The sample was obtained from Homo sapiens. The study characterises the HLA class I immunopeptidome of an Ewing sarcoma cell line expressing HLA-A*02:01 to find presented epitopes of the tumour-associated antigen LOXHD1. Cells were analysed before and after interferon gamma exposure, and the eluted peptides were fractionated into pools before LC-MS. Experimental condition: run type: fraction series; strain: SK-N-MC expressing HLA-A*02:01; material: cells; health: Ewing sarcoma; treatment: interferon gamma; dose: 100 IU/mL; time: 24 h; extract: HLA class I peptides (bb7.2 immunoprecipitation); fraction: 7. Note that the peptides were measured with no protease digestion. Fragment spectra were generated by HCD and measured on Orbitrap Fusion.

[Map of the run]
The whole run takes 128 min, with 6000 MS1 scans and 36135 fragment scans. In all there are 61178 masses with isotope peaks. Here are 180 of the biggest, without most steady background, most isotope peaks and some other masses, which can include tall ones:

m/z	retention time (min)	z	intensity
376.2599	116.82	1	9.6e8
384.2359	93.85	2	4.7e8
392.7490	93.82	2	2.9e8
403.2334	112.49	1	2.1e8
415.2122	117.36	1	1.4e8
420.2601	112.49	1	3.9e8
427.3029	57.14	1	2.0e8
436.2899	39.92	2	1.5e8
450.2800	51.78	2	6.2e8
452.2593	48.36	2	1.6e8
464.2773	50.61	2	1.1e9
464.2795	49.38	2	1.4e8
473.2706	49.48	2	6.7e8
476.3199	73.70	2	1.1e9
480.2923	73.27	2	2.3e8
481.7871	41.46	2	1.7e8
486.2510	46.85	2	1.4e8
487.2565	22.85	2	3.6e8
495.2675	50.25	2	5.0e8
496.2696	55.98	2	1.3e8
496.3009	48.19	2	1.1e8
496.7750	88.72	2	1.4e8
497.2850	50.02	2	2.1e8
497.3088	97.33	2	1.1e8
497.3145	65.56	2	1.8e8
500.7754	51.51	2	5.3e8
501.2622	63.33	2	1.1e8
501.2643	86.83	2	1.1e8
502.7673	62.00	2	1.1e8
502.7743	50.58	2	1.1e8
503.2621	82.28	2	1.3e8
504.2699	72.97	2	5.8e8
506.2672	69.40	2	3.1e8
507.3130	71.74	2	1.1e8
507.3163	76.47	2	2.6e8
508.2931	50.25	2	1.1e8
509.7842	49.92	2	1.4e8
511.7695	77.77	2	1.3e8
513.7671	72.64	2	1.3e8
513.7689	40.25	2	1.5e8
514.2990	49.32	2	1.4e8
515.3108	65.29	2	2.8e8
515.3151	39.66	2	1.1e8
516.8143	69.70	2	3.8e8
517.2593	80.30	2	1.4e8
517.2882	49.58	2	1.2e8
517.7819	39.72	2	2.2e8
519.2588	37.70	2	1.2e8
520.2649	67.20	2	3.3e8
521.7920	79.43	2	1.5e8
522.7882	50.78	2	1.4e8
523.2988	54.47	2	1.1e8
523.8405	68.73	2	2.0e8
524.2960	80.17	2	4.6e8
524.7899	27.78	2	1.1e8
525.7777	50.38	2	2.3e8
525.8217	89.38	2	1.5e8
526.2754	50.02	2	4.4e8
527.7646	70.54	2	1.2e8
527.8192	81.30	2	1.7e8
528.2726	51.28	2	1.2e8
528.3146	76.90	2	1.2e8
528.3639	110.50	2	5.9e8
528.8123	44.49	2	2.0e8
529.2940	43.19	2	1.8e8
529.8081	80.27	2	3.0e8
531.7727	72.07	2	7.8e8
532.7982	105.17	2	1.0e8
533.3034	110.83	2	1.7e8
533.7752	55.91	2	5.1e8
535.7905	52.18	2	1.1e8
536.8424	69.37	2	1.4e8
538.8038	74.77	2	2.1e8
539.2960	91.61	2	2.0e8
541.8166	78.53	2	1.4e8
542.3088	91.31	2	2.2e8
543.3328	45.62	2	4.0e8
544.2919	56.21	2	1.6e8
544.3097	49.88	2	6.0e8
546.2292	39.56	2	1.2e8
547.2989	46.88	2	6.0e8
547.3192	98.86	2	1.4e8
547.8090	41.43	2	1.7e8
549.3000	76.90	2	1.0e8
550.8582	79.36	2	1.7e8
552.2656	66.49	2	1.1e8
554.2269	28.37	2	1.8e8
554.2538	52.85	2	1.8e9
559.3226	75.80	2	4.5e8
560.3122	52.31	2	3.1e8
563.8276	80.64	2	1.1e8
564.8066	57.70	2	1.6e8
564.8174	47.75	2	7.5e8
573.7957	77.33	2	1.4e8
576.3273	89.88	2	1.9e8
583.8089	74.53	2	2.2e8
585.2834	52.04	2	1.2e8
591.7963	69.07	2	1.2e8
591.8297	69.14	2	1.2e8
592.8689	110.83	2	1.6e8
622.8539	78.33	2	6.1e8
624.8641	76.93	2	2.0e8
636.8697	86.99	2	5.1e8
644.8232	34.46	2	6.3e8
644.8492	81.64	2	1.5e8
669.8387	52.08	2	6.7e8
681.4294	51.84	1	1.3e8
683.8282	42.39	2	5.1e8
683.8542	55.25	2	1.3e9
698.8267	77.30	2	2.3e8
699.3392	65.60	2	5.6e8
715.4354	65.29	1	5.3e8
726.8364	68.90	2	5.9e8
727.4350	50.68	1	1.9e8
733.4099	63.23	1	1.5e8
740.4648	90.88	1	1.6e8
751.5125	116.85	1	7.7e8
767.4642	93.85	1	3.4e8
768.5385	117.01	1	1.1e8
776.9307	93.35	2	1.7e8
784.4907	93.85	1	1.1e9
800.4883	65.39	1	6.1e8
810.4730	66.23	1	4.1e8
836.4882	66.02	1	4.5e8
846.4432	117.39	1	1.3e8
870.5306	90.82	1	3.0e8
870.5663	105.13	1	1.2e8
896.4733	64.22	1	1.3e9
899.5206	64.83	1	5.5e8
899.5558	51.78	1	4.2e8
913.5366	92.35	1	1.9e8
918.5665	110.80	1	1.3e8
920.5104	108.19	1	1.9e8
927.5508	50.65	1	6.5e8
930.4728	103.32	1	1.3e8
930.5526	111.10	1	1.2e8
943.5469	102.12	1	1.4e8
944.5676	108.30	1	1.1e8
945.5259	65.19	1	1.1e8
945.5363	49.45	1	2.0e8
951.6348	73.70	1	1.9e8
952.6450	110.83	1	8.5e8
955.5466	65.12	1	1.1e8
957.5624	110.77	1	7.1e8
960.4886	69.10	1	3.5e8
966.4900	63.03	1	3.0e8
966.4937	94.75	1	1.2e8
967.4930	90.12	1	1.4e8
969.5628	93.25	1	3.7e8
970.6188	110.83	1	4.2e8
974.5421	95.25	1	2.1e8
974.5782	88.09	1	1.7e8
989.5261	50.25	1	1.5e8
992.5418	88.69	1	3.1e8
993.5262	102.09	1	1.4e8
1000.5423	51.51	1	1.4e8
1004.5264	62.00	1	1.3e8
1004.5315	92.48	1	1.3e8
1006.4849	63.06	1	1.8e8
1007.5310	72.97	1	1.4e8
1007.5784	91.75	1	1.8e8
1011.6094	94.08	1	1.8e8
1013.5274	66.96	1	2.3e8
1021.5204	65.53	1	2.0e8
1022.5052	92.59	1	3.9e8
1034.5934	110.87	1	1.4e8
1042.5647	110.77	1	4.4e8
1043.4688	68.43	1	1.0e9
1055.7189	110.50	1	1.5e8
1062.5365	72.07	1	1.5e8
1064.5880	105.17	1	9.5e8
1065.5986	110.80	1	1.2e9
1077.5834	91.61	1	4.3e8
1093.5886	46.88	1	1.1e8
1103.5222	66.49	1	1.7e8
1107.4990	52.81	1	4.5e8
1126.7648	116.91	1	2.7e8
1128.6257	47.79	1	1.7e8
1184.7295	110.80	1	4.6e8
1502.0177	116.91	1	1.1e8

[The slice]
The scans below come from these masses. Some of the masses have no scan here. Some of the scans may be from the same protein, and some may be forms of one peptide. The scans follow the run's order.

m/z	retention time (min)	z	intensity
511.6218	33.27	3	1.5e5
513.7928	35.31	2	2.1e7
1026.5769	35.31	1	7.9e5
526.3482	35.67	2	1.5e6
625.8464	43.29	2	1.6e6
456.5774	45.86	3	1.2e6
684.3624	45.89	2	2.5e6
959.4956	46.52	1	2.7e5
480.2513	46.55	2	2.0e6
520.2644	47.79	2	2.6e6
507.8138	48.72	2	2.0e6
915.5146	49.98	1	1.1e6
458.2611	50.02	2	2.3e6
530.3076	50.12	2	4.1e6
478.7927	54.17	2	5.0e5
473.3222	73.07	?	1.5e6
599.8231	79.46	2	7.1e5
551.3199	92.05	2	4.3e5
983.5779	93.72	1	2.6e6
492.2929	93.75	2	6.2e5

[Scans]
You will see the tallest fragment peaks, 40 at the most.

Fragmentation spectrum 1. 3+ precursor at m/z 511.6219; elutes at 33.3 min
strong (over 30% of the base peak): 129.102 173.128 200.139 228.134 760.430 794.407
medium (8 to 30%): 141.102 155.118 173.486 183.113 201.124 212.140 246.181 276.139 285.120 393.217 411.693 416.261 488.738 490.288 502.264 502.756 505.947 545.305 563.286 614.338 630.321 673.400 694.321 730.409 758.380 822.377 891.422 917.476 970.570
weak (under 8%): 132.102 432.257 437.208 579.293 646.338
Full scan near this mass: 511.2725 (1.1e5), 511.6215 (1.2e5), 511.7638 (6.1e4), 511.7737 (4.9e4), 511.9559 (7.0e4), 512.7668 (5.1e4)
Likeliest peptide: KIM[Oxidation]SSPLSKELRQ [0.99]
Identified fragments:
| m/z | ion |
|---|---|
| 416.261 | y3 |
| 545.305 | y4 |
| 673.400 | y5 |
| 760.430 | y6 |
| 970.570 | y8 |
| 646.338 | y11++ |
| 563.286 | b5 |
| 614.338 | y11-CH4SO++ |
| 490.288 | prec-CH4SO+++ |
| 505.947 | prec-NH3+++ |
Probable co-eluting peptide: SLQDM[Oxidation]ASRV [z=2] - b2 201.124, y4 432.257, y5 579.293, y6 694.321, y7 822.377

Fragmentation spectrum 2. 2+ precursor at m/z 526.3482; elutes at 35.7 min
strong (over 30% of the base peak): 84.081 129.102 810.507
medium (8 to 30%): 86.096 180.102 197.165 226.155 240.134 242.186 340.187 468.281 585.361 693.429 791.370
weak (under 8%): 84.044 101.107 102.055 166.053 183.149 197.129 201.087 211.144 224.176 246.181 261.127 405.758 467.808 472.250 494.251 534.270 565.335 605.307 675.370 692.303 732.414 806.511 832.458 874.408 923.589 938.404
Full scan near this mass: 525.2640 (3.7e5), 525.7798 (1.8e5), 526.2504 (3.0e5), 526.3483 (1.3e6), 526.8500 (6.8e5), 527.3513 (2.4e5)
Likeliest peptide: KLPKPLEKV [0.98]
Identified fragments:
| m/z | ion |
|---|---|
| 246.181 | y2 |
| 585.361 | y5 |
| 810.507 | y7 |
| 405.758 | y7++ |
| 923.589 | y8 |
| 242.186 | b2 |
| 806.511 | b7 |
| 467.808 | b8++ |
| 224.176 | b2-H2O |
| 101.107 | a1 |
| 340.187 | int. PLE |
| 468.281 | int. KPLE |
| 565.335 | int. PKPLE |
| 693.429 | int. PKPLEK |
| 84.044 | E-H2O immonium |
| 84.081 | K-NH3 immonium |
| 86.096 | L/I immonium |
| 102.055 | E immonium |
Probable co-eluting peptide: IM[Oxidation]GEAMERV [z=2] - b2 261.127, y4 534.270, y5 605.307, y7 791.370, y8 938.404

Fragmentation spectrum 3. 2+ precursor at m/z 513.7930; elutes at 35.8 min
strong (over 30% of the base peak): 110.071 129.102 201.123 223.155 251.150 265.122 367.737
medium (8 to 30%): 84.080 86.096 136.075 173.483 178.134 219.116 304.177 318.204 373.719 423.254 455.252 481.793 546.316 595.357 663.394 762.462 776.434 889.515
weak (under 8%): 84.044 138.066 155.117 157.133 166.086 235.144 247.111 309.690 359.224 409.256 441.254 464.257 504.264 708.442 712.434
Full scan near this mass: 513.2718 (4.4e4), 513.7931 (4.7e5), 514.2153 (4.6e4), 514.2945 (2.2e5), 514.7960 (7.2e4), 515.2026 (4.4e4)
Likeliest peptide: HLAKNVVM[Oxidation]V [0.99]
Identified fragments:
| m/z | ion |
|---|---|
| 265.122 | y2 |
| 776.434 | y7 |
| 889.515 | y8 |
| 251.150 | b2 |
| 663.394 | b6 |
| 762.462 | b7 |
| 455.252 | b8++ |
| 201.123 | y2-CH4SO |
| 247.111 | y2-H2O |
| 712.434 | y7-CH4SO |
| 304.177 | b3-H2O |
| 546.316 | b5-H2O |
| 223.155 | a2 |
| 481.793 | prec-CH4SO++ |
| 84.080 | K-NH3 immonium |
| 86.096 | L/I immonium |
| 110.071 | H immonium |

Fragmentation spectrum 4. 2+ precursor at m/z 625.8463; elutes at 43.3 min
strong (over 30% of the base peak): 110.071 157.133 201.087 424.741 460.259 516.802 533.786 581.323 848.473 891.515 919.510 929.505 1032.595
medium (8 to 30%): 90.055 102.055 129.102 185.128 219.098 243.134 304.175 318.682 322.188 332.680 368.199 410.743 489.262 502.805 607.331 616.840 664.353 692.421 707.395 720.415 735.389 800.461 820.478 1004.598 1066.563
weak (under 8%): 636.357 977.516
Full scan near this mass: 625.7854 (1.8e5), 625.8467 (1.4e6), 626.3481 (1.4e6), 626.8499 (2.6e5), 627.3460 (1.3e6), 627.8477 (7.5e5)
Likeliest peptide: ALHERIQALEA [0.99]
Identified fragments:
| m/z | ion |
|---|---|
| 90.055 | y1 |
| 219.098 | y2 |
| 800.461 | y7 |
| 929.505 | y8 |
| 1066.563 | y9 |
| 533.786 | y9++ |
| 185.128 | b2 |
| 322.188 | b3 |
| 607.331 | b5 |
| 720.415 | b6 |
| 848.473 | b7 |
| 424.741 | b7++ |
| 919.510 | b8 |
| 460.259 | b8++ |
| 1032.595 | b9 |
| 516.802 | b9++ |
| 581.323 | b10++ |
| 201.087 | y2-H2O |
| 157.133 | a2 |
| 692.421 | a6 |
| 820.478 | a7 |
| 891.515 | a8 |
| 1004.598 | a9 |
| 616.840 | prec-H2O++ |
| 243.134 | int. LE |
| 102.055 | E immonium |
| 110.071 | H immonium |

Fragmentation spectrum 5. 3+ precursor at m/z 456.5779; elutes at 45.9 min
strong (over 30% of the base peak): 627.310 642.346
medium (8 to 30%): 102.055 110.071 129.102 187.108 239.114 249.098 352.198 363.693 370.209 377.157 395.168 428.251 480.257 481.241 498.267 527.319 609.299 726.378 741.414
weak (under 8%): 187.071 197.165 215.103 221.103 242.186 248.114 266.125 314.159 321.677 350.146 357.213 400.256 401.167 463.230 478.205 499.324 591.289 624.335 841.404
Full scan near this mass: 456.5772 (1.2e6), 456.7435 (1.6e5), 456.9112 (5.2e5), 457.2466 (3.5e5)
Likeliest peptide: KIGEVDVEQHTL [0.99]
Identified fragments:
| m/z | ion |
|---|---|
| 370.209 | y3 |
| 498.267 | y4 |
| 627.310 | y5 |
| 314.159 | y5++ |
| 726.378 | y6 |
| 363.693 | y6++ |
| 841.404 | y7 |
| 242.186 | b2 |
| 428.251 | b4 |
| 527.319 | b5 |
| 642.346 | b6 |
| 321.677 | b6++ |
| 741.414 | b7 |
| 352.198 | y3-H2O |
| 480.257 | y4-H2O |
| 481.241 | y4-NH3 |
| 609.299 | y5-H2O |
| 624.335 | b6-H2O |
| 400.256 | a4 |
| 499.324 | a5 |
| 187.071 | int. GE |
| 187.108 | int. VD-CO |
| 215.103 | int. VD |
| 221.103 | int. HT-H2O |
| 239.114 | int. HT |
| 266.125 | int. QH |
| 377.157 | int. EQH-H2O |
| 395.168 | int. EQH |
| 401.167 | int. GEVD |
| 102.055 | E immonium |
| 110.071 | H immonium |

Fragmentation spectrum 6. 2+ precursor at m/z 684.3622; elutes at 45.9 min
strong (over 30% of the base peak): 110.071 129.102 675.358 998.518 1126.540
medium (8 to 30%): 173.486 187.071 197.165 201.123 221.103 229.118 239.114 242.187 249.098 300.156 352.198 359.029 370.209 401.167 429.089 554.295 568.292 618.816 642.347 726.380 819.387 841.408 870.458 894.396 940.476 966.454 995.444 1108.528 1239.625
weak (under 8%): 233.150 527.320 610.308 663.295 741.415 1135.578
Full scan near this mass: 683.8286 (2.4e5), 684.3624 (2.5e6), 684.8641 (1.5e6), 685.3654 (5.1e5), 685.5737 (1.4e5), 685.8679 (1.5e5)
Same neutral mass as scan 5, at another charge and at about the same time. Shared peaks include that scan's b2, b5, b6, b7, y3, y6 and y7.
Likeliest peptide: KIGEVDVEQHTL [0.99]
Identified fragments:
| m/z | ion |
|---|---|
| 233.150 | y2 |
| 370.209 | y3 |
| 726.380 | y6 |
| 841.408 | y7 |
| 940.476 | y8 |
| 1126.540 | y10 |
| 1239.625 | y11 |
| 242.187 | b2 |
| 527.320 | b5 |
| 642.347 | b6 |
| 741.415 | b7 |
| 870.458 | b8 |
| 998.518 | b9 |
| 1135.578 | b10 |
| 568.292 | b10++ |
| 618.816 | b11++ |
| 352.198 | y3-H2O |
| 1108.528 | y10-H2O |
| 610.308 | b11-NH3++ |
| 675.358 | prec-H2O++ |
| 187.071 | int. GE |
| 201.123 | int. EV-CO |
| 221.103 | int. HT-H2O |
| 229.118 | int. EV |
| 239.114 | int. HT |
| 300.156 | int. IGE |
| 401.167 | int. GEVD |
| 110.071 | H immonium |

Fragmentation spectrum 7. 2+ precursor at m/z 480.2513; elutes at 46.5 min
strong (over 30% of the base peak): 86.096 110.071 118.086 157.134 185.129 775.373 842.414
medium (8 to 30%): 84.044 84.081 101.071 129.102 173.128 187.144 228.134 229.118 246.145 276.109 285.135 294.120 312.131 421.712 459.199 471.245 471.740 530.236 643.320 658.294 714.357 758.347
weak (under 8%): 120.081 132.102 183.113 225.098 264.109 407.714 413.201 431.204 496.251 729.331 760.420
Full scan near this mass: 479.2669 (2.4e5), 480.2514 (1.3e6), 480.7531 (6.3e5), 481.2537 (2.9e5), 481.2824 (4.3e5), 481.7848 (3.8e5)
Likeliest peptide: ALSSHFAQV [0.99]
Identified fragments:
| m/z | ion |
|---|---|
| 118.086 | y1 |
| 246.145 | y2 |
| 775.373 | y7 |
| 185.129 | b2 |
| 496.251 | b5 |
| 643.320 | b6 |
| 714.357 | b7 |
| 842.414 | b8 |
| 421.712 | b8++ |
| 228.134 | y2-H2O |
| 229.118 | y2-NH3 |
| 758.347 | y7-NH3 |
| 413.201 | b8-NH3++ |
| 157.134 | a2 |
| 471.245 | prec-H2O++ |
| 471.740 | prec-NH3++ |
| 225.098 | int. SH |
| 285.135 | int. HF |
| 294.120 | int. SSH-H2O |
| 312.131 | int. SSH |
| 459.199 | int. SSHF |
| 84.044 | Q-NH3 immonium |
| 86.096 | L/I immonium |
| 101.071 | Q immonium |
| 110.071 | H immonium |
| 120.081 | F immonium |

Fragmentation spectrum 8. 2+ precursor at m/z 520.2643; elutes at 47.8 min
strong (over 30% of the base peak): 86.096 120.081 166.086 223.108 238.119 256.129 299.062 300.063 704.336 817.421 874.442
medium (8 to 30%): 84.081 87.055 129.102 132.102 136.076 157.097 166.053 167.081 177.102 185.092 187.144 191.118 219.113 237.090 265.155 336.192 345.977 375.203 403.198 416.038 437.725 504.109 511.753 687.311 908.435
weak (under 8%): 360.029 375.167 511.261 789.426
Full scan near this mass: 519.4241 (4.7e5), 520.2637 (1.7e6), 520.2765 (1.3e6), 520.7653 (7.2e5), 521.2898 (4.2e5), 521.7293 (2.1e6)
Likeliest peptide: KPYNSNIGF [0.90]
Identified fragments:
| m/z | ion |
|---|---|
| 166.086 | y1 |
| 223.108 | y2 |
| 336.192 | y3 |
| 704.336 | b6 |
| 817.421 | b7 |
| 874.442 | b8 |
| 437.725 | b8++ |
| 687.311 | b6-NH3 |
| 789.426 | a7 |
| 511.261 | prec-H2O++ |
| 511.753 | prec-NH3++ |
| 375.167 | int. PYN |
| 84.081 | K-NH3 immonium |
| 86.096 | L/I immonium |
| 87.055 | N immonium |
| 120.081 | F immonium |
| 136.076 | Y immonium |

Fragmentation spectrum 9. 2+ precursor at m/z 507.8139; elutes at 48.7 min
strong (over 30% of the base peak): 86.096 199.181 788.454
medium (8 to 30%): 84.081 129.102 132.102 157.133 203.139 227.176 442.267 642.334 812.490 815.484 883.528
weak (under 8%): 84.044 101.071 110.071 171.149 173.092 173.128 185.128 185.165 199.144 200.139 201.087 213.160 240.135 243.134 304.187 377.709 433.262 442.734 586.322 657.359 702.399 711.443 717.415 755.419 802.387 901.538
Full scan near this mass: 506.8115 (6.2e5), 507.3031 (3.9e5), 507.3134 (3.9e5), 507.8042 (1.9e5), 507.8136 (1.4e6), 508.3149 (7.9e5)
Likeliest peptide: IIAKEGVTAL [0.99]
Identified fragments:
| m/z | ion |
|---|---|
| 132.102 | y1 |
| 203.139 | y2 |
| 304.187 | y3 |
| 717.415 | y7 |
| 788.454 | y8 |
| 901.538 | y9 |
| 227.176 | b2 |
| 711.443 | b7 |
| 812.490 | b8 |
| 883.528 | b9 |
| 442.267 | b9++ |
| 185.128 | y2-H2O |
| 433.262 | b9-H2O++ |
| 199.181 | a2 |
| 173.092 | int. TA |
| 200.139 | int. AK |
| 84.044 | E-H2O immonium |
| 84.081 | K-NH3 immonium |
| 86.096 | L/I immonium |

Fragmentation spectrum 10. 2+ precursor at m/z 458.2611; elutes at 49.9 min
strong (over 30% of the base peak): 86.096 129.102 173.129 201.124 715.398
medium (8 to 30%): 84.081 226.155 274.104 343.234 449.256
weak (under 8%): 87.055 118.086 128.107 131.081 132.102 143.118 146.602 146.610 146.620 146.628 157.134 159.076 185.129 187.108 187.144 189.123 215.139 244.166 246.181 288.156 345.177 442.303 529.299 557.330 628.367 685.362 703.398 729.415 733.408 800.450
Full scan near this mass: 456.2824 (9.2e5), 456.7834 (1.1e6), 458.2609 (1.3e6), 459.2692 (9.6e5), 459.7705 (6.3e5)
Likeliest peptide: SLSADVPKV [0.99]
Identified fragments:
| m/z | ion |
|---|---|
| 118.086 | y1 |
| 246.181 | y2 |
| 343.234 | y3 |
| 442.303 | y4 |
| 557.330 | y5 |
| 628.367 | y6 |
| 715.398 | y7 |
| 201.124 | b2 |
| 288.156 | b3 |
| 173.129 | a2 |
| 449.256 | prec-H2O++ |
| 131.081 | int. SA-CO |
| 159.076 | int. SA |
| 226.155 | int. PK |
| 274.104 | int. SAD |
| 84.081 | K-NH3 immonium |
| 86.096 | L/I immonium |

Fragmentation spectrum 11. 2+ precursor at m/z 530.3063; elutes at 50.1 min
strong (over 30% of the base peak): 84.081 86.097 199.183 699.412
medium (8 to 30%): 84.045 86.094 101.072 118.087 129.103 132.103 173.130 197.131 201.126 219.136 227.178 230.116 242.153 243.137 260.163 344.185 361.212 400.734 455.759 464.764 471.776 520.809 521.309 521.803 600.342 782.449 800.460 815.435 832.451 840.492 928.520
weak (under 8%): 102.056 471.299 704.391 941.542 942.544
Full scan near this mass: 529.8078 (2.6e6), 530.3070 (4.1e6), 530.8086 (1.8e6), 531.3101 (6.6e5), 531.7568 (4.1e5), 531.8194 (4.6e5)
Likeliest peptide: KTLQEVTQL [0.99]
Identified fragments:
| m/z | ion |
|---|---|
| 132.103 | y1 |
| 260.163 | y2 |
| 361.212 | y3 |
| 471.299 | b4 |
| 600.342 | b5 |
| 699.412 | b6 |
| 800.460 | b7 |
| 400.734 | b7++ |
| 928.520 | b8 |
| 464.764 | b8++ |
| 242.153 | y2-H2O |
| 243.137 | y2-NH3 |
| 344.185 | y3-NH3 |
| 782.449 | b7-H2O |
| 455.759 | b8-H2O++ |
| 521.309 | prec-H2O++ |
| 521.803 | prec-NH3++ |
| 173.130 | int. VT-CO |
| 201.126 | int. VT |
| 230.116 | int. TQ |
| 84.045 | E-H2O immonium |
| 84.081 | K-NH3 immonium |
| 86.097 | L/I immonium |
| 101.072 | Q immonium |
| 102.056 | E immonium |

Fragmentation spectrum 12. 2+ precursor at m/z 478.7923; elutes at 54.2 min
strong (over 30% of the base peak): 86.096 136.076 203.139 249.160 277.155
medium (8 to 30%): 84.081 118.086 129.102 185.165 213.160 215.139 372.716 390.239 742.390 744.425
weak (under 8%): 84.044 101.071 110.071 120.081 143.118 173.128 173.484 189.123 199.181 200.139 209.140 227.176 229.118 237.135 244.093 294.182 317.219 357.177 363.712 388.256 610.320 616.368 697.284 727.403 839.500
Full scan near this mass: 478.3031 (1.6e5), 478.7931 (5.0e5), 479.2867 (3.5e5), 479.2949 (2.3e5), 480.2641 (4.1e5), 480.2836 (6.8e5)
Likeliest peptide: LVQDLAKAV [0.99]
Identified fragments:
| m/z | ion |
|---|---|
| 118.086 | y1 |
| 189.123 | y2 |
| 317.219 | y3 |
| 388.256 | y4 |
| 616.368 | y6 |
| 744.425 | y7 |
| 372.716 | y7++ |
| 213.160 | b2 |
| 839.500 | b8 |
| 727.403 | y7-NH3 |
| 363.712 | y7-H2O++ |
| 185.165 | a2 |
| 357.177 | int. QDL |
| 84.044 | Q-NH3 immonium |
| 84.081 | K-NH3 immonium |
| 86.096 | L/I immonium |
| 101.071 | Q immonium |

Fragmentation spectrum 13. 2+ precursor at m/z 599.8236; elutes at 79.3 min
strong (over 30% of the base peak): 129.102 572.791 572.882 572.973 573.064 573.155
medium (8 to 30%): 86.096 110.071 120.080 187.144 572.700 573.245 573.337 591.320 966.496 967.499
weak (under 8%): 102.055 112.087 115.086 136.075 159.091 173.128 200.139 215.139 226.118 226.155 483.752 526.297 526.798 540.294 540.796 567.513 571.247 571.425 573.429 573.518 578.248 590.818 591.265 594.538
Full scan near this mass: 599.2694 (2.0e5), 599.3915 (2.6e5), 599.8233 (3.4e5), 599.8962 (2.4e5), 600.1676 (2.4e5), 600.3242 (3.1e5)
Likeliest peptide: unidentified

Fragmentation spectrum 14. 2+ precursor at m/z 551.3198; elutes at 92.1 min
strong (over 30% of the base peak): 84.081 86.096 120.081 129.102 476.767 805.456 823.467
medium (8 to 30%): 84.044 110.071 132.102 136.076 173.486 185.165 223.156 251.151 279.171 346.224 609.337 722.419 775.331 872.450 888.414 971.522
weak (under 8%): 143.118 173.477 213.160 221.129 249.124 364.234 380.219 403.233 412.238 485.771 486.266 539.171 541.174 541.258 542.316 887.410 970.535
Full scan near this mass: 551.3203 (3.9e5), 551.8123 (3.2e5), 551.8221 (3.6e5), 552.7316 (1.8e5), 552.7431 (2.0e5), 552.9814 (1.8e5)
Likeliest peptide: HLLTSGLTFL [0.99]
Identified fragments:
| m/z | ion |
|---|---|
| 132.102 | y1 |
| 279.171 | y2 |
| 380.219 | y3 |
| 251.151 | b2 |
| 364.234 | b3 |
| 609.337 | b6 |
| 722.419 | b7 |
| 823.467 | b8 |
| 412.238 | b8++ |
| 970.535 | b9 |
| 485.771 | b9++ |
| 346.224 | b3-H2O |
| 805.456 | b8-H2O |
| 403.233 | b8-H2O++ |
| 476.767 | b9-H2O++ |
| 223.156 | a2 |
| 542.316 | prec-H2O++ |
| 221.129 | int. TF-CO |
| 249.124 | int. TF |
| 86.096 | L/I immonium |
| 110.071 | H immonium |
| 120.081 | F immonium |

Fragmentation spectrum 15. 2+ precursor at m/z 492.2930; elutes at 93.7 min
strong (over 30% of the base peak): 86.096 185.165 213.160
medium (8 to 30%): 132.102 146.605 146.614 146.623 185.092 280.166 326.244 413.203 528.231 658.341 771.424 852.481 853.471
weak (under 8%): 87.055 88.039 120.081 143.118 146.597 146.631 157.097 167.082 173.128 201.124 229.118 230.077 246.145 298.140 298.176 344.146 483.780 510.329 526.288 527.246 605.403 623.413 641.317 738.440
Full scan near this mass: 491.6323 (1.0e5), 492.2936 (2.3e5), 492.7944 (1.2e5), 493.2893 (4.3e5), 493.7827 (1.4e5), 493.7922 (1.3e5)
Likeliest peptide: VILPSIDNI [0.99]
Identified fragments:
| m/z | ion |
|---|---|
| 132.102 | y1 |
| 246.145 | y2 |
| 658.341 | y6 |
| 771.424 | y7 |
| 213.160 | b2 |
| 326.244 | b3 |
| 510.329 | b5 |
| 623.413 | b6 |
| 738.440 | b7 |
| 852.481 | b8 |
| 229.118 | y2-NH3 |
| 344.146 | y3-NH3 |
| 641.317 | y6-NH3 |
| 605.403 | b6-H2O |
| 185.165 | a2 |
| 483.780 | prec-NH3++ |
| 157.097 | int. PS-CO |
| 167.082 | int. PS-H2O |
| 173.128 | int. SI-CO |
| 185.092 | int. PS |
| 201.124 | int. SI |
| 230.077 | int. DN |
| 280.166 | int. LPS-H2O |
| 298.176 | int. LPS |
| 413.203 | int. PSID |
| 527.246 | int. PSIDN |
| 86.096 | L/I immonium |
| 87.055 | N immonium |
| 88.039 | D immonium |

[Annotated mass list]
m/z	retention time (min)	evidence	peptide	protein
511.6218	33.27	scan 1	KIM[Oxidation]SSPLSKELRQ	RPL26L1 (or a close relative)
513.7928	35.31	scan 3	HLAKNVVM[Oxidation]V	CCNB1
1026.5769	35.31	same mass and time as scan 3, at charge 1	HLAKNVVM[Oxidation]V	CCNB1
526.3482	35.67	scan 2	KLPKPLEKV	CCNB1
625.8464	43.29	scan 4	ALHERIQALEA	GOLGA3
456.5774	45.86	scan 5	KIGEVDVEQHTL	CCNB1
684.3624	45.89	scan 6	KIGEVDVEQHTL	CCNB1
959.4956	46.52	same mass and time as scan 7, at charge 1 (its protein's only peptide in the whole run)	ALSSHFAQV	RUNDC1 (rests on one peptide)
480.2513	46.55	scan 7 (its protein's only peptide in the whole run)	ALSSHFAQV	RUNDC1 (rests on one peptide)
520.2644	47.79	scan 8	KPYNSNIGF	GALNT17
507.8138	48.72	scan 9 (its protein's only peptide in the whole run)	IIAKEGVTAL	LETM2 (rests on one peptide)
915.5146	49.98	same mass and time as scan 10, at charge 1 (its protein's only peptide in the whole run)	SLSADVPKV	ETNK2 (rests on one peptide)
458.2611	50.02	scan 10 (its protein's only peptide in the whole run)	SLSADVPKV	ETNK2 (rests on one peptide)
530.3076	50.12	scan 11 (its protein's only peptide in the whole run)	KTLQEVTQL	HADHA (rests on one peptide)
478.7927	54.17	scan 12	LVQDLAKAV	CCNB1
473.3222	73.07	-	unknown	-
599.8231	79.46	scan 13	unknown	-
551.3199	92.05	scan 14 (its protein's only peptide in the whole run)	HLLTSGLTFL	APH1A (rests on one peptide)
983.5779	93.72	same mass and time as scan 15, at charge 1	VILPSIDNI	GALNT17
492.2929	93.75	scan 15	VILPSIDNI	GALNT17

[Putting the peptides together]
- Scans 2, 3, 5, 6 and 12: 4 peptides of G2/mitotic-specific cyclin-B1 (CCNB1, P14635). These scans cover residues 78-86, 311-322, 382-390 and 422-430 of its 433 residues.
- Scans 8 and 15: 2 peptides of Polypeptide N-acetylgalactosaminyltransferase 17 (GALNT17, Q6IS24). These scans cover residues 270-278 and 384-392 of its 598 residues.